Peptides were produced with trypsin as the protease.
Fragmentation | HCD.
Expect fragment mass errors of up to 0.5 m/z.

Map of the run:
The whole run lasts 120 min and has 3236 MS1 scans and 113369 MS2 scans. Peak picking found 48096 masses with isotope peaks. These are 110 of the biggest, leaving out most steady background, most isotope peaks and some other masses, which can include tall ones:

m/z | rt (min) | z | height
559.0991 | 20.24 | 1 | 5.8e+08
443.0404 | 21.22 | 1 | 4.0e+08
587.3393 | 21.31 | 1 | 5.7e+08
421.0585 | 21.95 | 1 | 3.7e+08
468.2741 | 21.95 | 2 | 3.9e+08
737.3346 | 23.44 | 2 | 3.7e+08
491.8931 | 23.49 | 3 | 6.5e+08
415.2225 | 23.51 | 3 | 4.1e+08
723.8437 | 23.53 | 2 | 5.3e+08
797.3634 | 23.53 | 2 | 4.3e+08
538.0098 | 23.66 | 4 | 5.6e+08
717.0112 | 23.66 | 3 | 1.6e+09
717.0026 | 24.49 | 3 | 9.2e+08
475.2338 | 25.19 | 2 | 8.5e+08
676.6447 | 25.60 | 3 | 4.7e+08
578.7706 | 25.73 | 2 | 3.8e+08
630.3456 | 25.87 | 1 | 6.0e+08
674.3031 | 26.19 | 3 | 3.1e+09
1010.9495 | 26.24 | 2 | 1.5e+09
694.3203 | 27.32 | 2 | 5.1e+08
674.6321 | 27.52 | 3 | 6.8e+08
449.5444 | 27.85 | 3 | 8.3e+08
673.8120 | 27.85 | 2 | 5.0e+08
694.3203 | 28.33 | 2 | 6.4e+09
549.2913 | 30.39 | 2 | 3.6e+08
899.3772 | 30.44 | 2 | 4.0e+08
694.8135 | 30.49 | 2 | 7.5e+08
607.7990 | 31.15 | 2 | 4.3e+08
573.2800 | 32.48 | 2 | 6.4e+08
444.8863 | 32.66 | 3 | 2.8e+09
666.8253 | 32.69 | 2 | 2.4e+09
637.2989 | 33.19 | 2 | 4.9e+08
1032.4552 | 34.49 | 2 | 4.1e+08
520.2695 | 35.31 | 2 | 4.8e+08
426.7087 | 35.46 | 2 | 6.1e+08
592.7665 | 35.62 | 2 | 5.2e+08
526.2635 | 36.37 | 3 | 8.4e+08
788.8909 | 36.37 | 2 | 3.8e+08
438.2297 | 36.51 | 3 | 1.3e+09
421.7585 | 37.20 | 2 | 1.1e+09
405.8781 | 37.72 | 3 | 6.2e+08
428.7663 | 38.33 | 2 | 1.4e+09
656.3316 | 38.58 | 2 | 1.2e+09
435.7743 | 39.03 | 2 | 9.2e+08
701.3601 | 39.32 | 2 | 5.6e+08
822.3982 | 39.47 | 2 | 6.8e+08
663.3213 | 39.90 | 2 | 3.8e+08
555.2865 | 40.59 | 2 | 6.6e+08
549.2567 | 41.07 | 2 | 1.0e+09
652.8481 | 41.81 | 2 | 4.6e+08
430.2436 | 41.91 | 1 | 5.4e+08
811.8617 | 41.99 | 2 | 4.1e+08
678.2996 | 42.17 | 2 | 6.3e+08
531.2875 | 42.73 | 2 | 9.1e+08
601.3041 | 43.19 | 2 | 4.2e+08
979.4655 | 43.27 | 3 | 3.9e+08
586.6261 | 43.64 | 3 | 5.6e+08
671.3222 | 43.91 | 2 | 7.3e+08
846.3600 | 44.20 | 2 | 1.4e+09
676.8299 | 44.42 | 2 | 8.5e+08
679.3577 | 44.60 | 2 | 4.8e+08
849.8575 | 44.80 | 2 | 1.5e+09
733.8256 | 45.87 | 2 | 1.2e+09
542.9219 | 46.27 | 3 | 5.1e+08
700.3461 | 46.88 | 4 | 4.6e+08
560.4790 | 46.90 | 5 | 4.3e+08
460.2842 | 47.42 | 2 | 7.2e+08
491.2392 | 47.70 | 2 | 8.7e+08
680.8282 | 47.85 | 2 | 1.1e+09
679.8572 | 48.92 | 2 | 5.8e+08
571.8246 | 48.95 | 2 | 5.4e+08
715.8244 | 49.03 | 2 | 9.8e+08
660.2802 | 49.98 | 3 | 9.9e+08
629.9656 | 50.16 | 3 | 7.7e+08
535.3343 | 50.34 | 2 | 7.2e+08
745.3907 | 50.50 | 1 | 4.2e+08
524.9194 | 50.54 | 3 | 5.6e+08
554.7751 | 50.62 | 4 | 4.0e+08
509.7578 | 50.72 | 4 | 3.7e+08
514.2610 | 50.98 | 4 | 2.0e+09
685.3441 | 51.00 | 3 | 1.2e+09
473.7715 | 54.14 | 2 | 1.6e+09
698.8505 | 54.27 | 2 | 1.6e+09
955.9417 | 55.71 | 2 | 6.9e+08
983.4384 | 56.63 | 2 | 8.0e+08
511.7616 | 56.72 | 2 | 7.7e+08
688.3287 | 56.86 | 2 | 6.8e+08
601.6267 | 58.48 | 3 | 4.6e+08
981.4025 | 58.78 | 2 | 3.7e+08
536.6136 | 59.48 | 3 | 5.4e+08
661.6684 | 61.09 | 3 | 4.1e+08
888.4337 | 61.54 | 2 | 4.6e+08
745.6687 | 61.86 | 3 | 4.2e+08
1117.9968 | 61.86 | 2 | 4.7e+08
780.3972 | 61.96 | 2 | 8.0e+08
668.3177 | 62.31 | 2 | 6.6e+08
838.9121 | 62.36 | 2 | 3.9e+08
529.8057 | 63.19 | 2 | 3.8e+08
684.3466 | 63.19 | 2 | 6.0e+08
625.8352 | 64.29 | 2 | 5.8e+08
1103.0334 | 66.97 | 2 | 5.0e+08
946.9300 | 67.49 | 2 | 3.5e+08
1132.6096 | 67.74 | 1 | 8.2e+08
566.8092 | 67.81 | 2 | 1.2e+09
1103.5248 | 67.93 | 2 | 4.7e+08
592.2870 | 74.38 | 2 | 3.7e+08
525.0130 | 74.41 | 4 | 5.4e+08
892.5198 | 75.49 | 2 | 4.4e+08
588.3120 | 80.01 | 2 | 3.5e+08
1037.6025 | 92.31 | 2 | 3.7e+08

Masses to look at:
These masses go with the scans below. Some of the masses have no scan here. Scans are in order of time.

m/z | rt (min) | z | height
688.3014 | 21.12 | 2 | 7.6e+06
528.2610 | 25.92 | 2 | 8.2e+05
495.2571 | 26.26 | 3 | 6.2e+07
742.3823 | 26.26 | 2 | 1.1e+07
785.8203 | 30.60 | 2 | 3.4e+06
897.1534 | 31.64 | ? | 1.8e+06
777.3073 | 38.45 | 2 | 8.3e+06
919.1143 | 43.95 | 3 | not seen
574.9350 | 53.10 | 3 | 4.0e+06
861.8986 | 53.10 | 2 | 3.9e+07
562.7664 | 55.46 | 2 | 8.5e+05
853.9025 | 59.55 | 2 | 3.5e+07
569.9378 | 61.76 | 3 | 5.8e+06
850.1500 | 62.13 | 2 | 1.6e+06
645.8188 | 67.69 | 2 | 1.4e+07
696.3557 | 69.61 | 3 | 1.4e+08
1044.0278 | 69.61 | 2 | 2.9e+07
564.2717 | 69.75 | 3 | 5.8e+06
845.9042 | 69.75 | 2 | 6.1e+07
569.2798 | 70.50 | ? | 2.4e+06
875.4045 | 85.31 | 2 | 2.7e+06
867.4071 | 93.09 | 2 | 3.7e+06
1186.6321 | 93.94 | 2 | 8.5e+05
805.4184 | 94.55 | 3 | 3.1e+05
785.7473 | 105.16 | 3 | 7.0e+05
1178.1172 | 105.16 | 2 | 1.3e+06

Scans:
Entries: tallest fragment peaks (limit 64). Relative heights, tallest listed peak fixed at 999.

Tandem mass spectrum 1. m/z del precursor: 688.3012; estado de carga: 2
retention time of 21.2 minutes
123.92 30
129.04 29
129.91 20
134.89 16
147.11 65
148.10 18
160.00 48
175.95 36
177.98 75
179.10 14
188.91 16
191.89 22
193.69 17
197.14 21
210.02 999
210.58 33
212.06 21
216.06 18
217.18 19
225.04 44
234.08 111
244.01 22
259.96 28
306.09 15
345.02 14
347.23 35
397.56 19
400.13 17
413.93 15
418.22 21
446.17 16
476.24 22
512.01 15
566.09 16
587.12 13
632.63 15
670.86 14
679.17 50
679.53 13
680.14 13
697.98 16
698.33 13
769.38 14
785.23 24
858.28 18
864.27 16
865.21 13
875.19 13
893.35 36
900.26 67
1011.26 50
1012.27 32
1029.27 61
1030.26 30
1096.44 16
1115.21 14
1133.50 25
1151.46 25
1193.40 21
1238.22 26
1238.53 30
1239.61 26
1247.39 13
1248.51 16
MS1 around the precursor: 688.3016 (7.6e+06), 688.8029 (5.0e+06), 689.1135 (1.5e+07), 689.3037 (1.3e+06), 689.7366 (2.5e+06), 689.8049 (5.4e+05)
Fragment annotation: 129.04 (y1-H2O+); 147.11 (y1+); 197.14 (a2+); 225.04 (b2+); 234.08 (y2+); 347.23 (y3+); 476.24 (y4+); 679.17 (parent-H2O++); 785.23 (b7+); 893.35 (y8+); 900.26 (b8+); 1011.26 (b9-H2O+); 1029.27 (b9+); 1030.26 (b9+ isotope); 1133.50 (y10-H2O+); 1151.46 (y10+); 1238.53 (y11+); 1239.61 (y11+ isotope)
Peptide candidates:
  HSEETNSDELSK (prob. 99%)

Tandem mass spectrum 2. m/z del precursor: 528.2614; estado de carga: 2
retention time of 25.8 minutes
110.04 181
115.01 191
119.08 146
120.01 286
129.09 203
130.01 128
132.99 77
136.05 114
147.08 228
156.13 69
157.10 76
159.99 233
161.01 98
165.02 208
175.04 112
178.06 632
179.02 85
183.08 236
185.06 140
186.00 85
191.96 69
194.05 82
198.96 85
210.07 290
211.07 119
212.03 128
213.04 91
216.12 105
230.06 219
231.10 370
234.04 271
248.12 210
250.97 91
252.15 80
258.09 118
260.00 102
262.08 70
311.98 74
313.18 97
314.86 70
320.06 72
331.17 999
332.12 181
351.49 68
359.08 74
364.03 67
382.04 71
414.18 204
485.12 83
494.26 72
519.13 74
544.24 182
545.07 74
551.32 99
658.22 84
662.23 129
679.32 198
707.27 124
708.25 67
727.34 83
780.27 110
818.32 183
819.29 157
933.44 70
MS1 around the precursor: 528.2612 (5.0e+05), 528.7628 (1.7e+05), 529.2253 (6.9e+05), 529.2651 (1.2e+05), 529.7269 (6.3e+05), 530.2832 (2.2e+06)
Fragment annotation: 120.01 (F immonium); 129.09 (y1-H2O+); 136.05 (Y immonium); 147.08 (y1+); 216.12 (y2-H2O+); 234.04 (y2+); 248.12 (a2+); 258.09 (b2-H2O+); 313.18 (y3-H2O+); 331.17 (y3+); 359.08 (b3-H2O+); 494.26 (y4+); 544.24 (b5-H2O+); 551.32 (y5+); 679.32 (y6+); 707.27 (b6-H2O+); 780.27 (y7+)
Peptide candidates:
  QFTQGYPSK (prob. 98%)

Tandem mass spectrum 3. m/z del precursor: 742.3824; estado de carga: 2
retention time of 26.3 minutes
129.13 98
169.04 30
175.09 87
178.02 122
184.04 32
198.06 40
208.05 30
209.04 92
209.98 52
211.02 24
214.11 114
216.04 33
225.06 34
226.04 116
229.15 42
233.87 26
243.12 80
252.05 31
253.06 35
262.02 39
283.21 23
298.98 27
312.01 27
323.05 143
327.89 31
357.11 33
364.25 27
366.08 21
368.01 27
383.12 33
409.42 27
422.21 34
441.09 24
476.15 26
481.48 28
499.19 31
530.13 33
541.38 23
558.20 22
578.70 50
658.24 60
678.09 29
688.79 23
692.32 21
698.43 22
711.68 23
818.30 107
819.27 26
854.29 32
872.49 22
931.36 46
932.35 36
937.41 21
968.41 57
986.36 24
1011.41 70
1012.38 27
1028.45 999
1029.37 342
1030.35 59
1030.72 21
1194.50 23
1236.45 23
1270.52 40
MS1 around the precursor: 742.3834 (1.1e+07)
Fragment annotation: 175.09 (y1+); 214.11 (b2+); 312.01 (y2+); 366.08 (y3-NH3+); 383.12 (y3+); 530.13 (y4+); 578.70 (y9++); 658.24 (y5+); 818.30 (y6+); 819.27 (y6+ isotope); 931.36 (y7+); 937.41 (b8-NH3+); 1011.41 (y8-NH3+); 1012.38 (y8-NH3+ isotope); 1028.45 (y8+); 1029.37 (y8+ isotope); 1270.52 (y10+)
Peptide candidates:
  VNNKPIC[Carbamidomethyl]QFAHR (prob. 99%)

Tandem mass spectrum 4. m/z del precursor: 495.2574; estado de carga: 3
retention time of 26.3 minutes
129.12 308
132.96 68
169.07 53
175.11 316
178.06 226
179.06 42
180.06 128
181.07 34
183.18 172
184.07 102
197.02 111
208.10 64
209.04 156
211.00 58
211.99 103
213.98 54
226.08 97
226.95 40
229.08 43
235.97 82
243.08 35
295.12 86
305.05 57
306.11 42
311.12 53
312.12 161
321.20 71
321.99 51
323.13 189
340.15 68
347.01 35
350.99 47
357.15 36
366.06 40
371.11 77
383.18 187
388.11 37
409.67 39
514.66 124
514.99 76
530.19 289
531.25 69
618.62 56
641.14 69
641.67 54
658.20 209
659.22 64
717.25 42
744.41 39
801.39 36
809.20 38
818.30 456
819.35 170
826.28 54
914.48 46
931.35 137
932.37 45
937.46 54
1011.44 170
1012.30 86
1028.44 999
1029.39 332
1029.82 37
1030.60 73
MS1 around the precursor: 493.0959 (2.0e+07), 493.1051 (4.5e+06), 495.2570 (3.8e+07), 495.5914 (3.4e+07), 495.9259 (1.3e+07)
The same neutral mass as scan 3, in a different charge state and at about the same time. Shared peaks include scan 3's y1+, y2+, y3+, y4+, y5+, y6+, y7+ and y8+.
Fragment annotation: 175.11 (y1+); 197.02 (b2-NH3+); 213.98 (b2+); 295.12 (y2-NH3+); 312.12 (y2+); 383.18 (y3+); 409.67 (y6++); 514.66 (y8++); 530.19 (y4+); 531.25 (y4+ isotope); 658.20 (y5+); 659.22 (y5+ isotope); 818.30 (y6+); 819.35 (y6+ isotope); 826.28 (b7+); 931.35 (y7+); 932.37 (y7+ isotope); 1011.44 (y8-NH3+); 1012.30 (y8-NH3+ isotope); 1028.44 (y8+); 1029.39 (y8+ isotope)
Peptide candidates:
  VNNKPIC[Carbamidomethyl]QFAHR (prob. 99%)

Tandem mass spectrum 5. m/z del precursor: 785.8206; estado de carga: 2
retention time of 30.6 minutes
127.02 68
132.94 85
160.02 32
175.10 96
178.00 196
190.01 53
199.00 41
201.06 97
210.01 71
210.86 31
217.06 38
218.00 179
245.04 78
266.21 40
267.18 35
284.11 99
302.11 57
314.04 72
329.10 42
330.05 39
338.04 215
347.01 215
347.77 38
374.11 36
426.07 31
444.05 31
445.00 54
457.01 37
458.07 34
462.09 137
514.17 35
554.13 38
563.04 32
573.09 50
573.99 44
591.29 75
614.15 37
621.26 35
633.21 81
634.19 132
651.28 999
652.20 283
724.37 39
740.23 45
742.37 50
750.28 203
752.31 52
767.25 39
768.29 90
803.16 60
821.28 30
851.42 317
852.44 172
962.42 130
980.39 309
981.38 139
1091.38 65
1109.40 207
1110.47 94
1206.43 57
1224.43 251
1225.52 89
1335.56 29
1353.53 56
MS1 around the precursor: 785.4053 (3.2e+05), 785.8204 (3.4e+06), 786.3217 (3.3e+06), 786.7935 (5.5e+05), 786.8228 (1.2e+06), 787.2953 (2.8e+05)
Fragment annotation: 132.94 (a1+); 175.10 (y1+); 190.01 (a2+); 218.00 (b2+); 329.10 (b3-H2O+); 338.04 (y2+); 347.01 (b3+); 426.07 (y7++); 444.05 (b4-H2O+); 445.00 (b4-NH3+); 462.09 (b4+); 554.13 (y4+); 563.04 (a5+); 573.09 (b5-H2O+); 633.21 (y5-H2O+); 634.19 (y5-NH3+); 651.28 (y5+); 652.20 (y5+ isotope); 750.28 (y6+); 803.16 (b7-H2O+); 821.28 (b7+); 851.42 (y7+); 852.44 (y7+ isotope); 962.42 (y8-H2O+); 980.39 (y8+); 981.38 (y8+ isotope); 1091.38 (y9-H2O+); 1109.40 (y9+); 1110.47 (y9+ isotope); 1206.43 (y10-H2O+); 1224.43 (y10+); 1225.52 (y10+ isotope); 1335.56 (y11-H2O+); 1353.53 (y11+)
Peptide candidates:
  C[Carbamidomethyl]GEDEETVPSEYR (prob. 99%)

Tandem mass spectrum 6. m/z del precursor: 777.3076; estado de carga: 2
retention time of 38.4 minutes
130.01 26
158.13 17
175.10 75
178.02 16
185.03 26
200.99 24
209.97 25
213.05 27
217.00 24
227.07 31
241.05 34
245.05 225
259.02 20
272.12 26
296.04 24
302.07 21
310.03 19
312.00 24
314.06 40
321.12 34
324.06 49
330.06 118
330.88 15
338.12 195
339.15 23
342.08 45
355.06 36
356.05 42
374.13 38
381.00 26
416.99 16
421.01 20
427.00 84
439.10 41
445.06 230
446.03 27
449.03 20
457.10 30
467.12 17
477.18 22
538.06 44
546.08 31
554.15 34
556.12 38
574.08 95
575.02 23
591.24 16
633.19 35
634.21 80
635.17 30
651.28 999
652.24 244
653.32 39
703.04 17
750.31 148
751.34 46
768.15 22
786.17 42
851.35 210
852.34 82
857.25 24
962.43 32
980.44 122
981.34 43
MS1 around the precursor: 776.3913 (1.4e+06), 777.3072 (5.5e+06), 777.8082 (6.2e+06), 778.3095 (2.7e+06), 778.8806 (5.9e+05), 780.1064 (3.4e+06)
Against scan 5, the neutral mass is about 17.03 Da lighter. Recurring here: scan 5's y1+, y2+, y4+, y5+, y6+, y7+ and y8+. Shifted by that mass: scan 5's b2+ to 200.99, b3+ to 330.06, b4+ to 445.06.
Fragment annotation: 175.10 (y1+); 200.99 (b2+); 302.07 (a3+); 312.00 (b3-H2O+); 321.12 (y2-NH3+); 330.06 (b3+); 338.12 (y2+); 427.00 (b4-H2O+); 445.06 (b4+); 446.03 (b4+ isotope); 467.12 (y3+); 546.08 (a5+); 554.15 (y4+); 556.12 (b5-H2O+); 574.08 (b5+); 575.02 (b5+ isotope); 633.19 (y5-H2O+); 634.21 (y5-NH3+); 635.17 (y5-NH3+ isotope); 651.28 (y5+); 652.24 (y5+ isotope); 750.31 (y6+); 751.34 (y6+ isotope); 786.17 (b7-H2O+); 851.35 (y7+); 852.34 (y7+ isotope); 962.43 (y8-H2O+); 980.44 (y8+); 981.34 (y8+ isotope)
Peptide candidates:
  C[Pyro-carbamidomethyl]GEDEETVPSEYR (prob. 75%)
  anything else (prob. 25%)

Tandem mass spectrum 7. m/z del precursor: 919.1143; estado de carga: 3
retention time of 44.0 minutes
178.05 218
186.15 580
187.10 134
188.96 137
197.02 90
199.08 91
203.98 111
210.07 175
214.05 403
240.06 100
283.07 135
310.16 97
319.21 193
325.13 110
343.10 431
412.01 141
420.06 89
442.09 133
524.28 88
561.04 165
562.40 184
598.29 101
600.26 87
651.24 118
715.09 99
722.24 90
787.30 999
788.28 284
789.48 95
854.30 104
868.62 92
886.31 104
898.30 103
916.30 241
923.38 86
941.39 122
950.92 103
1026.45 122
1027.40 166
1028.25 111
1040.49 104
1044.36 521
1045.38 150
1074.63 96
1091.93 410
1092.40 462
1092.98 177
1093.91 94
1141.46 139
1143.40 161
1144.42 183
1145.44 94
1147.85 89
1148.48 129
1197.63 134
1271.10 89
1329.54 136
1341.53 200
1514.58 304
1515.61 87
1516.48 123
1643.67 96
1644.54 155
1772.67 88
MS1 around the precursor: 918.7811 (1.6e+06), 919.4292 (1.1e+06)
Fragment annotation: 186.15 (a2+); 197.02 (b2-NH3+); 214.05 (b2+); 343.10 (b3+); 442.09 (b4+); 561.04 (y5+); 651.24 (b6-NH3+); 787.30 (y7+); 788.28 (y7+ isotope); 886.31 (y17++); 898.30 (y8-H2O+); 916.30 (y8+); 950.92 (y18++); 1026.45 (y9-H2O+); 1027.40 (y9-NH3+); 1028.25 (y9-NH3+ isotope); 1044.36 (y9+); 1045.38 (y9+ isotope); 1091.93 (y21++); 1143.40 (y10+); 1144.42 (b22-H2O++); 1271.10 (y24++); 1329.54 (y12+); 1514.58 (y15+); 1515.61 (y15+ isotope); 1643.67 (y16+)
Peptide candidates:
  NVEVEPGQEKEGGASVVQEPELEGSR as its M+2 isotope (prob. 99%)

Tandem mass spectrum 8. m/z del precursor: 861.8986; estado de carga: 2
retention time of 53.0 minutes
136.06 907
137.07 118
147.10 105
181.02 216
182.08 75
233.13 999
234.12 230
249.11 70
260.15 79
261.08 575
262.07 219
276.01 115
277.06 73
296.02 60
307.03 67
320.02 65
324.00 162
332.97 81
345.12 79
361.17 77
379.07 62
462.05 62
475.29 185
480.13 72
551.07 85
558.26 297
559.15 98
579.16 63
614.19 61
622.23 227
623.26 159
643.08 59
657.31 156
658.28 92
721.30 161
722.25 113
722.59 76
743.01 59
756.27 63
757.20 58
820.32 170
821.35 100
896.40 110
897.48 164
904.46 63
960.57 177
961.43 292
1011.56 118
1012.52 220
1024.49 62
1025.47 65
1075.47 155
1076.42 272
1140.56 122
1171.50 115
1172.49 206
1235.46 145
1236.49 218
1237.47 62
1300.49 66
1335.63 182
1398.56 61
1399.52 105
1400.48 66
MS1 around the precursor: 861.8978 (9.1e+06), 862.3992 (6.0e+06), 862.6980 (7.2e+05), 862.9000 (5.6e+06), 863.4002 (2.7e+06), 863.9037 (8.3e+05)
Fragment annotation: 136.06 (Y immonium); 147.10 (y1+); 233.13 (a2+); 260.15 (y2+); 261.08 (b2+); 361.17 (y3+); 475.29 (y4+); 622.23 (y5+); 721.30 (y6+); 756.27 (b6+); 820.32 (y7+); 821.35 (y7+ isotope); 1024.49 (y9+)
Peptide candidates:
  FLYC[Carbamidomethyl]DGM[Oxidation]VVM[Oxidation]NTLK (prob. 99%)

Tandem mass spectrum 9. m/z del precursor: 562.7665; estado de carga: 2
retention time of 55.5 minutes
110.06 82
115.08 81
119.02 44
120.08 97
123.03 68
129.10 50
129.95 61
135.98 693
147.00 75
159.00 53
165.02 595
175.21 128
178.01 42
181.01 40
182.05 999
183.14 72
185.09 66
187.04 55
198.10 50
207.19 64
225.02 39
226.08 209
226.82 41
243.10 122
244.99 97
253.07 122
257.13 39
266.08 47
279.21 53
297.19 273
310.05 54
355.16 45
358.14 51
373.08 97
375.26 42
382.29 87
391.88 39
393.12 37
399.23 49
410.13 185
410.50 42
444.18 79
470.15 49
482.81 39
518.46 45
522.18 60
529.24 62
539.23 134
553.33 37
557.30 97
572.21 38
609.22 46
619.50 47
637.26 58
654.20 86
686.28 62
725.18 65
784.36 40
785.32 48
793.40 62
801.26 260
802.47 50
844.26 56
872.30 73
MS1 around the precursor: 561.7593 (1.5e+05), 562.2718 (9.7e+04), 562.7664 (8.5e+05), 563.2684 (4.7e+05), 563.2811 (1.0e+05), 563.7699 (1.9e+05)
Fragment annotation: 135.98 (Y immonium); 165.02 (y1-NH3+); 182.05 (y1+); 244.99 (b2+); 253.07 (y2+); 355.16 (b3-H2O+); 373.08 (b3+); 444.18 (b4+); 529.24 (a5+); 539.23 (b5-H2O+); 557.30 (b5+); 686.28 (b6+); 784.36 (b7-NH3+); 801.26 (b7+); 872.30 (b8+)
Peptide candidates:
  FPQALEDAAY (prob. 99%)

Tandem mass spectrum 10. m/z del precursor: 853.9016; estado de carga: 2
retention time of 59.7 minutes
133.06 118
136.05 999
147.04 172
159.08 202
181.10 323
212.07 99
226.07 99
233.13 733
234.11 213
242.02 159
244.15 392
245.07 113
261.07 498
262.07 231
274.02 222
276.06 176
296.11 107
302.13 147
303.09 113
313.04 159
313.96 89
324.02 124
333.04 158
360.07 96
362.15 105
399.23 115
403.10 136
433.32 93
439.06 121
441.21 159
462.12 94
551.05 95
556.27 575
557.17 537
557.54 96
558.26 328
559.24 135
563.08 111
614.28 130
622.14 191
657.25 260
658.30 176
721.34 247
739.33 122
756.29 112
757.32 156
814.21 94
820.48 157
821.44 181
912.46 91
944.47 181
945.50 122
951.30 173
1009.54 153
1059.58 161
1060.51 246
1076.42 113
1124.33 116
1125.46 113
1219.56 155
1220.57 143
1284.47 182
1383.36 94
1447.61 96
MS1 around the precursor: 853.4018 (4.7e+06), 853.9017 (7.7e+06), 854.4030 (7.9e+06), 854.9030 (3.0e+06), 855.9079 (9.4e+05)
Compared with scan 8, this peptide measures about 15.99 Da lighter. Shared peaks include scan 8's b2+, b6+, y1+, y5+, y6+ and y7+.
Fragment annotation: 136.05 (Y immonium); 147.04 (y1+); 233.13 (a2+); 242.02 (y2-H2O+); 261.07 (b2+); 556.27 (a4+); 622.14 (y5+); 721.34 (y6+); 756.29 (b6+); 820.48 (y7+); 951.30 (y8+); 1447.61 (b12+)
Peptide candidates:
  FLYC[Carbamidomethyl]DGMVVM[Oxidation]NTLK (prob. 99%)

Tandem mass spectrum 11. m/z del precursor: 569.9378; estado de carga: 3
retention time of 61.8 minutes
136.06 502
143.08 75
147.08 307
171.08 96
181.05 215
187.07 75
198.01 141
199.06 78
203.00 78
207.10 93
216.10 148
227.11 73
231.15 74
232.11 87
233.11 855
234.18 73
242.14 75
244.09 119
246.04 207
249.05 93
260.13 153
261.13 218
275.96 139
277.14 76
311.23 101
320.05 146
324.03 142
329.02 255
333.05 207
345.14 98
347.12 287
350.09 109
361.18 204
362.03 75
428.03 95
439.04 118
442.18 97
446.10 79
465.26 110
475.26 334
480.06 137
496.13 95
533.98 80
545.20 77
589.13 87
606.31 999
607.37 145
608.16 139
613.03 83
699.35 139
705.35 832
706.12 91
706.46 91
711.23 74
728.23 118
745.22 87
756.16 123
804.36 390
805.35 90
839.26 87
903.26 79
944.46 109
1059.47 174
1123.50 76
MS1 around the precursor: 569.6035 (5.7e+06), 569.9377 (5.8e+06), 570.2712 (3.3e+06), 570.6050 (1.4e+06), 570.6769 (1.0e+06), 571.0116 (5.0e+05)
Fragment annotation: 136.06 (Y immonium); 147.08 (y1+); 181.05 (y3++); 233.11 (a2+); 242.14 (y2-H2O+); 260.13 (y2+); 261.13 (b2+); 361.18 (y3+); 475.26 (y4+); 606.31 (y5+); 607.37 (y5+ isotope); 699.35 (b5+); 705.35 (y6+); 728.23 (a6+); 756.16 (b6+); 804.36 (y7+); 805.35 (y7+ isotope); 903.26 (b7+); 1123.50 (y10+)
Peptide candidates:
  FLYC[Carbamidomethyl]DGM[Oxidation]VVMNTLK as its M+1 isotope (prob. 99%)

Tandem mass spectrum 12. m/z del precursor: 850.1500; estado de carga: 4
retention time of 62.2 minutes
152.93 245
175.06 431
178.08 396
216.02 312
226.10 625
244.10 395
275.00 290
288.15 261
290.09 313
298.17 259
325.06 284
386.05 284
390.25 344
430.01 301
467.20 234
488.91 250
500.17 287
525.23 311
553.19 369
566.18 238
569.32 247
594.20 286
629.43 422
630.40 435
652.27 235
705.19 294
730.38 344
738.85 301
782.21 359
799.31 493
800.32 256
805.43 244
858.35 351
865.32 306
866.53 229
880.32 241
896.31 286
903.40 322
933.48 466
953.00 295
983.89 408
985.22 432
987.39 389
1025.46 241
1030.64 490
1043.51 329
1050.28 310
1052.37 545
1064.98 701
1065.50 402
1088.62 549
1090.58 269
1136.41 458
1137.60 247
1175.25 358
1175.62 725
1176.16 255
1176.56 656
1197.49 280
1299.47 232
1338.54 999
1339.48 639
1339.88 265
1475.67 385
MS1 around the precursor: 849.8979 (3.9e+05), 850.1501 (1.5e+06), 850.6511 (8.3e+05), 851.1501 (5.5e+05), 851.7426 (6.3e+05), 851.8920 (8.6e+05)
Fragment annotation: 175.06 (y1+); 275.00 (b2+); 288.15 (y2+); 629.43 (y5+); 799.31 (b6+); 800.32 (b6+ isotope); 858.35 (y7+); 896.31 (b7+); 903.40 (y15++); 987.39 (y8+); 1050.28 (b9+); 1064.98 (y18++); 1088.62 (y9+); 1175.62 (y10+); 1197.49 (b10+); 1299.47 (y23++); 1338.54 (y11+); 1339.48 (y11+ isotope); 1475.67 (y12+)
Peptide candidates:
  NC[Carbamidomethyl]VQHC[Carbamidomethyl]PPGFAPQVLDTHYSTENDVEIIR as its M+1 isotope (prob. 99%)

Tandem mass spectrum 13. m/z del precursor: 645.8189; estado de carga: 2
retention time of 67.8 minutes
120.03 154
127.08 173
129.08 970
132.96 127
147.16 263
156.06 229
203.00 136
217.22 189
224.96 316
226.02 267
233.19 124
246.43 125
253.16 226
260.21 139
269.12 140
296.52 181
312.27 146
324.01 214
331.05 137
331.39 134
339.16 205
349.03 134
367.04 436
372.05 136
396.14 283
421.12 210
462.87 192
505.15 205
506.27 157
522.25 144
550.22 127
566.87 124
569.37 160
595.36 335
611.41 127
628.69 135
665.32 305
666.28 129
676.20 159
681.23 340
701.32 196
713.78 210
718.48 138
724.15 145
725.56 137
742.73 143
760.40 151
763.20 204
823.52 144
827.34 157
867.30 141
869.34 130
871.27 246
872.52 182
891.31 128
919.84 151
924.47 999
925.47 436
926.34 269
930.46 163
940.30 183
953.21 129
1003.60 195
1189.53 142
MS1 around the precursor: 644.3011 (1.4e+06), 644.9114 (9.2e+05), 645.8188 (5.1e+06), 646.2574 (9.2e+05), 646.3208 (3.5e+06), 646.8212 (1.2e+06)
Fragment annotation: 120.03 (F immonium); 129.08 (y1-H2O+); 147.16 (y1+); 260.21 (y2+); 339.16 (a3+); 349.03 (b3-H2O+); 367.04 (b3+); 462.87 (y7++); 550.22 (y4-NH3+); 724.15 (b6+); 827.34 (y6+); 871.27 (b7+); 924.47 (y7+); 925.47 (y7+ isotope)
Peptide candidates:
  [Carbamyl]-ADHPFLFC[Carbamidomethyl]IK (prob. 85%)
  anything else (prob. 15%)

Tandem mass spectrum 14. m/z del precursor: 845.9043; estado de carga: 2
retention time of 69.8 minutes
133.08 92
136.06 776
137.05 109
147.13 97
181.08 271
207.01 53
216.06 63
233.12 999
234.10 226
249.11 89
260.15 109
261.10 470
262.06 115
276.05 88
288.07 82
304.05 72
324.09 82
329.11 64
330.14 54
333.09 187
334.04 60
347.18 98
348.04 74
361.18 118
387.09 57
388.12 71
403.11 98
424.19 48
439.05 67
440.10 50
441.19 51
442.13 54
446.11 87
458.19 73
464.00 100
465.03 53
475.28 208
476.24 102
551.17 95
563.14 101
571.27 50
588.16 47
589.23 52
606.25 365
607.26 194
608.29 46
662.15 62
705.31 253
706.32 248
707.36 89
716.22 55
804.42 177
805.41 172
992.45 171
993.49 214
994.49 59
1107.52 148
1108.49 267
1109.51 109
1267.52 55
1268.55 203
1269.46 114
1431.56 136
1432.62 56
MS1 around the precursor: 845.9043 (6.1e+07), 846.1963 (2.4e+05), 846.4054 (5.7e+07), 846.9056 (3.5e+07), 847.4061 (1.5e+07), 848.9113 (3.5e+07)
Relative to scan 10, the neutral mass is about 15.99 Da lighter. Recurring here: scan 10's b2+ and y1+. Shifted by that mass: scan 10's b12+ to 1431.56, y5+ to 606.25, y6+ to 705.31, y7+ to 804.42.
Fragment annotation: 136.06 (Y immonium); 147.13 (y1+); 233.12 (a2+); 260.15 (y2+); 261.10 (b2+); 361.18 (y3+); 424.19 (b3+); 458.19 (y4-NH3+); 475.28 (y4+); 589.23 (y5-NH3+); 606.25 (y5+); 607.26 (y5+ isotope); 705.31 (y6+); 804.42 (y7+); 992.45 (y9+); 1107.52 (y10+); 1267.52 (y11+); 1431.56 (b12+); 1432.62 (b12+ isotope)
Peptide candidates:
  FLYC[Carbamidomethyl]DGMVVMNTLK (prob. 99%)

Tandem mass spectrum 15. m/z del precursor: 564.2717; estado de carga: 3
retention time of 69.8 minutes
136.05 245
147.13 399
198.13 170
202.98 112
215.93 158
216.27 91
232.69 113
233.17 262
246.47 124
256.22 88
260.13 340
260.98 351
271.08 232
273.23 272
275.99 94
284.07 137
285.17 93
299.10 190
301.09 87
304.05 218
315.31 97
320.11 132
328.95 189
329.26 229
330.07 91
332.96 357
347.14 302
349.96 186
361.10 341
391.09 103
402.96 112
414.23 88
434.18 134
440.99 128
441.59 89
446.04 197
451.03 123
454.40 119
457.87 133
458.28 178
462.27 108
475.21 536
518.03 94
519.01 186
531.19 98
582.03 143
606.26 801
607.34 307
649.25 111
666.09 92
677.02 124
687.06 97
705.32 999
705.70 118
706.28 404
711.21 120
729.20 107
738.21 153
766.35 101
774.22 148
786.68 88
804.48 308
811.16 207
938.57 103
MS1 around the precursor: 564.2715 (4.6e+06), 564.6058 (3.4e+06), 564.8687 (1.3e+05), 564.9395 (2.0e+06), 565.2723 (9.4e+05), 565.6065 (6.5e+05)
The same neutral mass as scan 14, in a different charge state and at about the same time. Recurring here: scan 14's b2+, y1+, y2+, y3+, y4+, y5+, y6+ and y7+.
Fragment annotation: 136.05 (Y immonium); 147.13 (y1+); 233.17 (a2+); 260.13 (y2+); 260.98 (b2+); 361.10 (y3+); 402.96 (y7++); 475.21 (y4+); 606.26 (y5+); 607.34 (y5+ isotope); 705.32 (y6+); 738.21 (b6-H2O+); 804.48 (y7+)
Peptide candidates:
  FLYC[Carbamidomethyl]DGMVVMNTLK (prob. 99%)

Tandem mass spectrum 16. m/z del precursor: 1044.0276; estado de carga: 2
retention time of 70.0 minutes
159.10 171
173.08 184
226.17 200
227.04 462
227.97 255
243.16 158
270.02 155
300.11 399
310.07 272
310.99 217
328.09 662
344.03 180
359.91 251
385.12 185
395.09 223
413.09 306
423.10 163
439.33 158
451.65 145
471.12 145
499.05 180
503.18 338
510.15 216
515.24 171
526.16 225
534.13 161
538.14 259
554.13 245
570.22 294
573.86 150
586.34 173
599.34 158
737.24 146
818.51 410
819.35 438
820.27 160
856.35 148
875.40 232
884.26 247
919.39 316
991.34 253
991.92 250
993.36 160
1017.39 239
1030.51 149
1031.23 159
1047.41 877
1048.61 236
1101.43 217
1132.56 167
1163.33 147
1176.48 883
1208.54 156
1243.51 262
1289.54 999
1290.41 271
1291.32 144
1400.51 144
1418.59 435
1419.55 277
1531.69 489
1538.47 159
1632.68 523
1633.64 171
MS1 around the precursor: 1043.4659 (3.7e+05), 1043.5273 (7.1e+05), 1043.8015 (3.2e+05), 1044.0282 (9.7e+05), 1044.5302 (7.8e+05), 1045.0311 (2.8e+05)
Fragment annotation: 159.10 (W immonium); 270.02 (y2-H2O+); 385.12 (y3-NH3+); 503.18 (y4+); 538.14 (b5-NH3+); 818.51 (y6+); 919.39 (y7+); 1047.41 (y8+); 1048.61 (y8+ isotope); 1176.48 (y9+); 1289.54 (y10+); 1290.41 (y10+ isotope); 1418.59 (y11+); 1419.55 (y11+ isotope); 1531.69 (y12+); 1632.68 (y13+); 1633.64 (y13+ isotope)
Peptide candidates:
  LNPETLELEQTWETNIR as its M+1 isotope (prob. 99%)

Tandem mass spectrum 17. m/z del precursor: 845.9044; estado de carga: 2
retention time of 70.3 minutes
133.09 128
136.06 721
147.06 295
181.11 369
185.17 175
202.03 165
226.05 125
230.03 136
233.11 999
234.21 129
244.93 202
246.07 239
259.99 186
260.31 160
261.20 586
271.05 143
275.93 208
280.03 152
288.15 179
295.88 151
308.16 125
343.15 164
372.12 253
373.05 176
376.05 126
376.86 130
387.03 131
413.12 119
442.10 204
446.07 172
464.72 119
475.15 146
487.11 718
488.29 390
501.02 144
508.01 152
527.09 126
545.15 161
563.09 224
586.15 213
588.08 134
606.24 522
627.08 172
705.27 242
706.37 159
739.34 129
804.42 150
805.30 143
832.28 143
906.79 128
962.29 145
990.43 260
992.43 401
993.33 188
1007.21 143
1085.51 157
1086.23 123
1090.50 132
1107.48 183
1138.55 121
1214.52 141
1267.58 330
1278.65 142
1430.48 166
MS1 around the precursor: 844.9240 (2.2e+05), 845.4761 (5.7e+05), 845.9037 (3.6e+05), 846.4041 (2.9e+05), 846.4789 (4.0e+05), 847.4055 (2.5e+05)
Same precursor as scan 14. The peaks in common include that scan's y2+, y4+, y5+, y6+, y7+, y9+, y10+ and y11+.
Fragment annotation: 136.06 (Y immonium); 147.06 (y1+); 233.11 (a2+); 259.99 (y2+); 261.20 (b2+); 343.15 (y3-H2O+); 475.15 (y4+); 606.24 (y5+); 705.27 (y6+); 804.42 (y7+); 992.43 (y9+); 993.33 (y9+ isotope); 1085.51 (b9+); 1090.50 (y10-NH3+); 1107.48 (y10+); 1267.58 (y11+); 1430.48 (y12+)
Peptide candidates:
  FLYC[Carbamidomethyl]DGMVVMNTLK (prob. 99%)

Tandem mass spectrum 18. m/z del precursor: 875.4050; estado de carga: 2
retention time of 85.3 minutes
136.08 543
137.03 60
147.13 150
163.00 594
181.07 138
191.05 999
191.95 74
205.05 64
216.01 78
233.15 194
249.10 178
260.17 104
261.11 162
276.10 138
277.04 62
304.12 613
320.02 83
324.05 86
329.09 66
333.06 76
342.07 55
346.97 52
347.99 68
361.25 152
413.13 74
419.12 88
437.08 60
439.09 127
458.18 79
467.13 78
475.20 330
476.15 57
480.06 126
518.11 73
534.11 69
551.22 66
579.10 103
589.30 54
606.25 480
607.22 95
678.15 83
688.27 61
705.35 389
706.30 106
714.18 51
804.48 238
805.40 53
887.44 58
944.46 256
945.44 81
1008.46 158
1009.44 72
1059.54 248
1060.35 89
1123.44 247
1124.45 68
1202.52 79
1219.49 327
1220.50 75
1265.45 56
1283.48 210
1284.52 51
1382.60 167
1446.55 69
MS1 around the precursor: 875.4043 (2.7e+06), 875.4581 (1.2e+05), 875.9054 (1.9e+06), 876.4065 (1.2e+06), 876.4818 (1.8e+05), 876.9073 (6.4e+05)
Compared with scan 8, the neutral mass is about 27.01 Da heavier. Shared peaks include that scan's y1+, y2+, y3+ and y4+.
Fragment annotation: 136.08 (Y immonium); 147.13 (y1+); 163.00 (a1+); 191.05 (b1+); 260.17 (y2+); 276.10 (a2+); 304.12 (b2+); 361.25 (y3+); 439.09 (a3+); 458.18 (y4-NH3+); 467.13 (b3+); 475.20 (y4+); 476.15 (y4+ isotope); 589.30 (y5-NH3+); 606.25 (y5+); 607.22 (y5+ isotope); 688.27 (y6-NH3+); 705.35 (y6+); 706.30 (y6+ isotope); 714.18 (a5+); 804.48 (y7+); 805.40 (y7+ isotope); 1008.46 (y9+); 1009.44 (y9+ isotope); 1123.44 (y10+); 1124.45 (y10+ isotope); 1265.45 (y11-H2O+); 1283.48 (y11+); 1284.52 (y11+ isotope); 1446.55 (y12+)
Peptide candidates:
  [Carbamyl]-FLYC[Carbamidomethyl]DGM[Oxidation]VVMNTLK (prob. 90%)

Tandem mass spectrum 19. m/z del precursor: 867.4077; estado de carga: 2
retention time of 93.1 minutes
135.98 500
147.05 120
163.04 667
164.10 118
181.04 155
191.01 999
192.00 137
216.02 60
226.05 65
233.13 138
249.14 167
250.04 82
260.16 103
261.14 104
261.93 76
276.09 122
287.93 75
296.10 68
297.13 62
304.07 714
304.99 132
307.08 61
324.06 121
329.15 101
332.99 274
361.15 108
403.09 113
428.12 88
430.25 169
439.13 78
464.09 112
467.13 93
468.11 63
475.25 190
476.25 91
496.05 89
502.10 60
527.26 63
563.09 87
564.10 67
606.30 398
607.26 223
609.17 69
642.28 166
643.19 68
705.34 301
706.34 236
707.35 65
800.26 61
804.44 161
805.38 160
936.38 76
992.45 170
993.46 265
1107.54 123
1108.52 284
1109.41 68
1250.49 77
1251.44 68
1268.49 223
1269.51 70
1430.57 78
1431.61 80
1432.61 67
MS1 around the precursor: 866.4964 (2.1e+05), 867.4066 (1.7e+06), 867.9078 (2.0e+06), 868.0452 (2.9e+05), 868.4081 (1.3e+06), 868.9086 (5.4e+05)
Compared with scan 18, the neutral mass is about 15.99 Da lighter. The peaks in common include that scan's b3+, y1+, y2+, y3+, y4+, y5+, y6+ and y7+. Moved by the same mass: that scan's y9+ to 992.45, y10+ to 1107.54, y12+ to 1430.57.
Fragment annotation: 135.98 (Y immonium); 147.05 (y1+); 163.04 (a1+); 191.01 (b1+); 260.16 (y2+); 276.09 (a2+); 304.07 (b2+); 361.15 (y3+); 439.13 (a3+); 467.13 (b3+); 475.25 (y4+); 606.30 (y5+); 609.17 (b4-H2O+); 705.34 (y6+); 804.44 (y7+); 992.45 (y9+); 1107.54 (y10+); 1250.49 (y11-NH3+); 1251.44 (y11-NH3+ isotope); 1430.57 (y12+); 1431.61 (y12+ isotope)
Peptide candidates:
  [Carbamyl]-FLYC[Carbamidomethyl]DGMVVMNTLK (prob. 90%)

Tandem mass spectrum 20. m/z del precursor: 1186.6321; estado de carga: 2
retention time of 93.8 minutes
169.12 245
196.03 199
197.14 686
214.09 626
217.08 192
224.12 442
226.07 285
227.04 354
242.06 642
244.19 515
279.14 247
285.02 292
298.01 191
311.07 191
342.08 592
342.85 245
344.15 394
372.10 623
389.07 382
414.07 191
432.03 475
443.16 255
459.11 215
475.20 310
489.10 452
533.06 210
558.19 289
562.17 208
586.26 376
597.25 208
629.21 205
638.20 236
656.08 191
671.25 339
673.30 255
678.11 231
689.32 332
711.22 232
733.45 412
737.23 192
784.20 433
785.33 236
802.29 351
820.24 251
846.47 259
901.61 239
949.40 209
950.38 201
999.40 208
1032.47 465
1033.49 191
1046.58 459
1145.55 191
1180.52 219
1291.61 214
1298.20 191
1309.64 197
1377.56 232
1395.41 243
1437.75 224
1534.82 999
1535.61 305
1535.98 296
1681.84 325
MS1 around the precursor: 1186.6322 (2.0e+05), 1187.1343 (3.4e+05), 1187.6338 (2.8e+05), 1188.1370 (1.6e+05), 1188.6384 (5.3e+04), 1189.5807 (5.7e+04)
Fragment annotation: 214.09 (a2+); 224.12 (b2-H2O+); 226.07 (y2-H2O+); 242.06 (b2+); 244.19 (y2+); 372.10 (y3+); 389.07 (b3+); 459.11 (b4-NH3+); 533.06 (b5+); 562.17 (a6+); 586.26 (y5+); 597.25 (y10++); 673.30 (b7-H2O+); 733.45 (y6+); 820.24 (b8-H2O+); 846.47 (y7+); 949.40 (y17++); 1046.58 (y9+); 1291.61 (y11-NH3+); 1309.64 (b12-NH3+); 1395.41 (b13-H2O+); 1437.75 (y12+); 1534.82 (y13+); 1681.84 (y14+)
Peptide candidates:
  QLFSGGTFPEDFSILFTIKPK (prob. 99%)

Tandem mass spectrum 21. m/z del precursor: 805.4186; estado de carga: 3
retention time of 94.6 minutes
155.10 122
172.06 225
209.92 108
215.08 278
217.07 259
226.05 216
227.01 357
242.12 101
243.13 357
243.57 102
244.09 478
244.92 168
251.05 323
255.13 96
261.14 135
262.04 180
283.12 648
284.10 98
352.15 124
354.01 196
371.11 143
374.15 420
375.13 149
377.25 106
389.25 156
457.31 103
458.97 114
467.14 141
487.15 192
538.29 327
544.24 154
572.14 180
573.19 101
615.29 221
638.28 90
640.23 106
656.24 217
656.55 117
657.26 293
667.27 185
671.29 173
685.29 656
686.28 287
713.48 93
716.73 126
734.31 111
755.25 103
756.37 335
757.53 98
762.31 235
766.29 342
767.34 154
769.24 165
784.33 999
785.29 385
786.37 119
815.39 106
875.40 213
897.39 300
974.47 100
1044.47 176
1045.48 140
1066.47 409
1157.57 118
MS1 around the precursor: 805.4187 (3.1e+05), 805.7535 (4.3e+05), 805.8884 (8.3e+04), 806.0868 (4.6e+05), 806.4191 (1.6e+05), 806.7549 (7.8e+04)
Fragment annotation: 244.09 (y2-H2O+); 251.05 (b2+); 262.04 (y2+); 352.15 (b3+); 375.13 (y3+); 467.14 (b4+); 538.29 (b5+); 656.24 (b12++); 657.26 (a6+); 667.27 (b6-H2O+); 685.29 (b6+); 686.28 (b6+ isotope); 734.31 (y6+); 756.37 (a7+); 766.29 (b7-H2O+); 767.34 (b7-H2O+ isotope); 784.33 (b7+); 785.29 (b7+ isotope); 1066.47 (b10+)
Peptide candidates:
  LHTDAFVPGQPFELQFLVLEN (prob. 99%)

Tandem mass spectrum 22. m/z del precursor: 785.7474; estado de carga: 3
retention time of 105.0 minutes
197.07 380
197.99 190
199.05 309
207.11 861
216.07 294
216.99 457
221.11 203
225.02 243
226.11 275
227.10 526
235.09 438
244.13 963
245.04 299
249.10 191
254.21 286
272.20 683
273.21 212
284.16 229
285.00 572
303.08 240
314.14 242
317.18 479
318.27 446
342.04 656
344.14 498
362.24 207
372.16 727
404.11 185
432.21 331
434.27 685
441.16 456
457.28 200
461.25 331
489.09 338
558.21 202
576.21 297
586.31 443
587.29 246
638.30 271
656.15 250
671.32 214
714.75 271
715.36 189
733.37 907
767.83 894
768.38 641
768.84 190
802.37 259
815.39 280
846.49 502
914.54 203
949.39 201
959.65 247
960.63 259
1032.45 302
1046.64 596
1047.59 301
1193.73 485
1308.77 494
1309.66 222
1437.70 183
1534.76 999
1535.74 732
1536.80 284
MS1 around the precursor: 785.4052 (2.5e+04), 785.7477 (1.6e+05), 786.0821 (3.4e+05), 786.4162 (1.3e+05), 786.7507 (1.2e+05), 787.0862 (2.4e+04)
Compared with scan 20, this peptide measures about 17.03 Da lighter. Shared peaks include scan 20's y2+, y5+, y6+, y7+, y9+, y12+, y13+ and y17++. Moved by the same mass: scan 20's b2+ to 225.02.
Fragment annotation: 197.07 (a2+); 207.11 (b2-H2O+); 225.02 (b2+); 226.11 (y2-H2O+); 244.13 (y2+); 344.14 (a3+); 372.16 (b3+ or y3+); 441.16 (b4-H2O+); 586.31 (y5+); 715.36 (y6-H2O+); 733.37 (y6+); 767.83 (y13++); 846.49 (y7+); 949.39 (y17++); 959.65 (y8+); 1046.64 (y9+); 1047.59 (y9+ isotope); 1193.73 (y10+); 1308.77 (y11+); 1309.66 (y11+ isotope); 1437.70 (y12+); 1534.76 (y13+); 1535.74 (y13+ isotope)
Peptide candidates:
  [Gln->pyro-Glu]-QLFSGGTFPEDFSILFTIKPK (prob. 99%)

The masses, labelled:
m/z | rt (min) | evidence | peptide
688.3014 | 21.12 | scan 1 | HSEETNSDELSK
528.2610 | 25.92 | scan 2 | QFTQGYPSK
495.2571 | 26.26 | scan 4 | VNNKPIC[Carbamidomethyl]QFAHR
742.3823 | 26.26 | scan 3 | VNNKPIC[Carbamidomethyl]QFAHR
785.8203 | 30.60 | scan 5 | C[Carbamidomethyl]GEDEETVPSEYR
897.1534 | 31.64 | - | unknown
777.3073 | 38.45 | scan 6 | C[Pyro-carbamidomethyl]GEDEETVPSEYR (uncertain)
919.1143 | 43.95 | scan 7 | NVEVEPGQEKEGGASVVQEPELEGSR as its M+2 isotope
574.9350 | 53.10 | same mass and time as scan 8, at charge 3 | FLYC[Carbamidomethyl]DGM[Oxidation]VVM[Oxidation]NTLK
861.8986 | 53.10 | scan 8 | FLYC[Carbamidomethyl]DGM[Oxidation]VVM[Oxidation]NTLK
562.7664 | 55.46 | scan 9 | FPQALEDAAY
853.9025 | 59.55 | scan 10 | FLYC[Carbamidomethyl]DGMVVM[Oxidation]NTLK
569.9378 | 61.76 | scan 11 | FLYC[Carbamidomethyl]DGM[Oxidation]VVMNTLK as its M+1 isotope
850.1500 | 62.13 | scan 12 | NC[Carbamidomethyl]VQHC[Carbamidomethyl]PPGFAPQVLDTHYSTENDVEIIR as its M+1 isotope
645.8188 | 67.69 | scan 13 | [Carbamyl]-ADHPFLFC[Carbamidomethyl]IK
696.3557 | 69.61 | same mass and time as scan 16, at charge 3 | LNPETLELEQTWETNIR as its M+1 isotope
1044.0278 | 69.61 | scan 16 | LNPETLELEQTWETNIR as its M+1 isotope
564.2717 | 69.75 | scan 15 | FLYC[Carbamidomethyl]DGMVVMNTLK
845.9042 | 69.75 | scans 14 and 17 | FLYC[Carbamidomethyl]DGMVVMNTLK
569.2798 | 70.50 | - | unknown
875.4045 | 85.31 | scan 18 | [Carbamyl]-FLYC[Carbamidomethyl]DGM[Oxidation]VVMNTLK
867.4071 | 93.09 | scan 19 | [Carbamyl]-FLYC[Carbamidomethyl]DGMVVMNTLK
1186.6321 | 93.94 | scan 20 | QLFSGGTFPEDFSILFTIKPK
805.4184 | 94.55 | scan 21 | LHTDAFVPGQPFELQFLVLEN
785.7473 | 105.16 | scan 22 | [Gln->pyro-Glu]-QLFSGGTFPEDFSILFTIKPK
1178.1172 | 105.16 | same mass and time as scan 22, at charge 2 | [Gln->pyro-Glu]-QLFSGGTFPEDFSILFTIKPK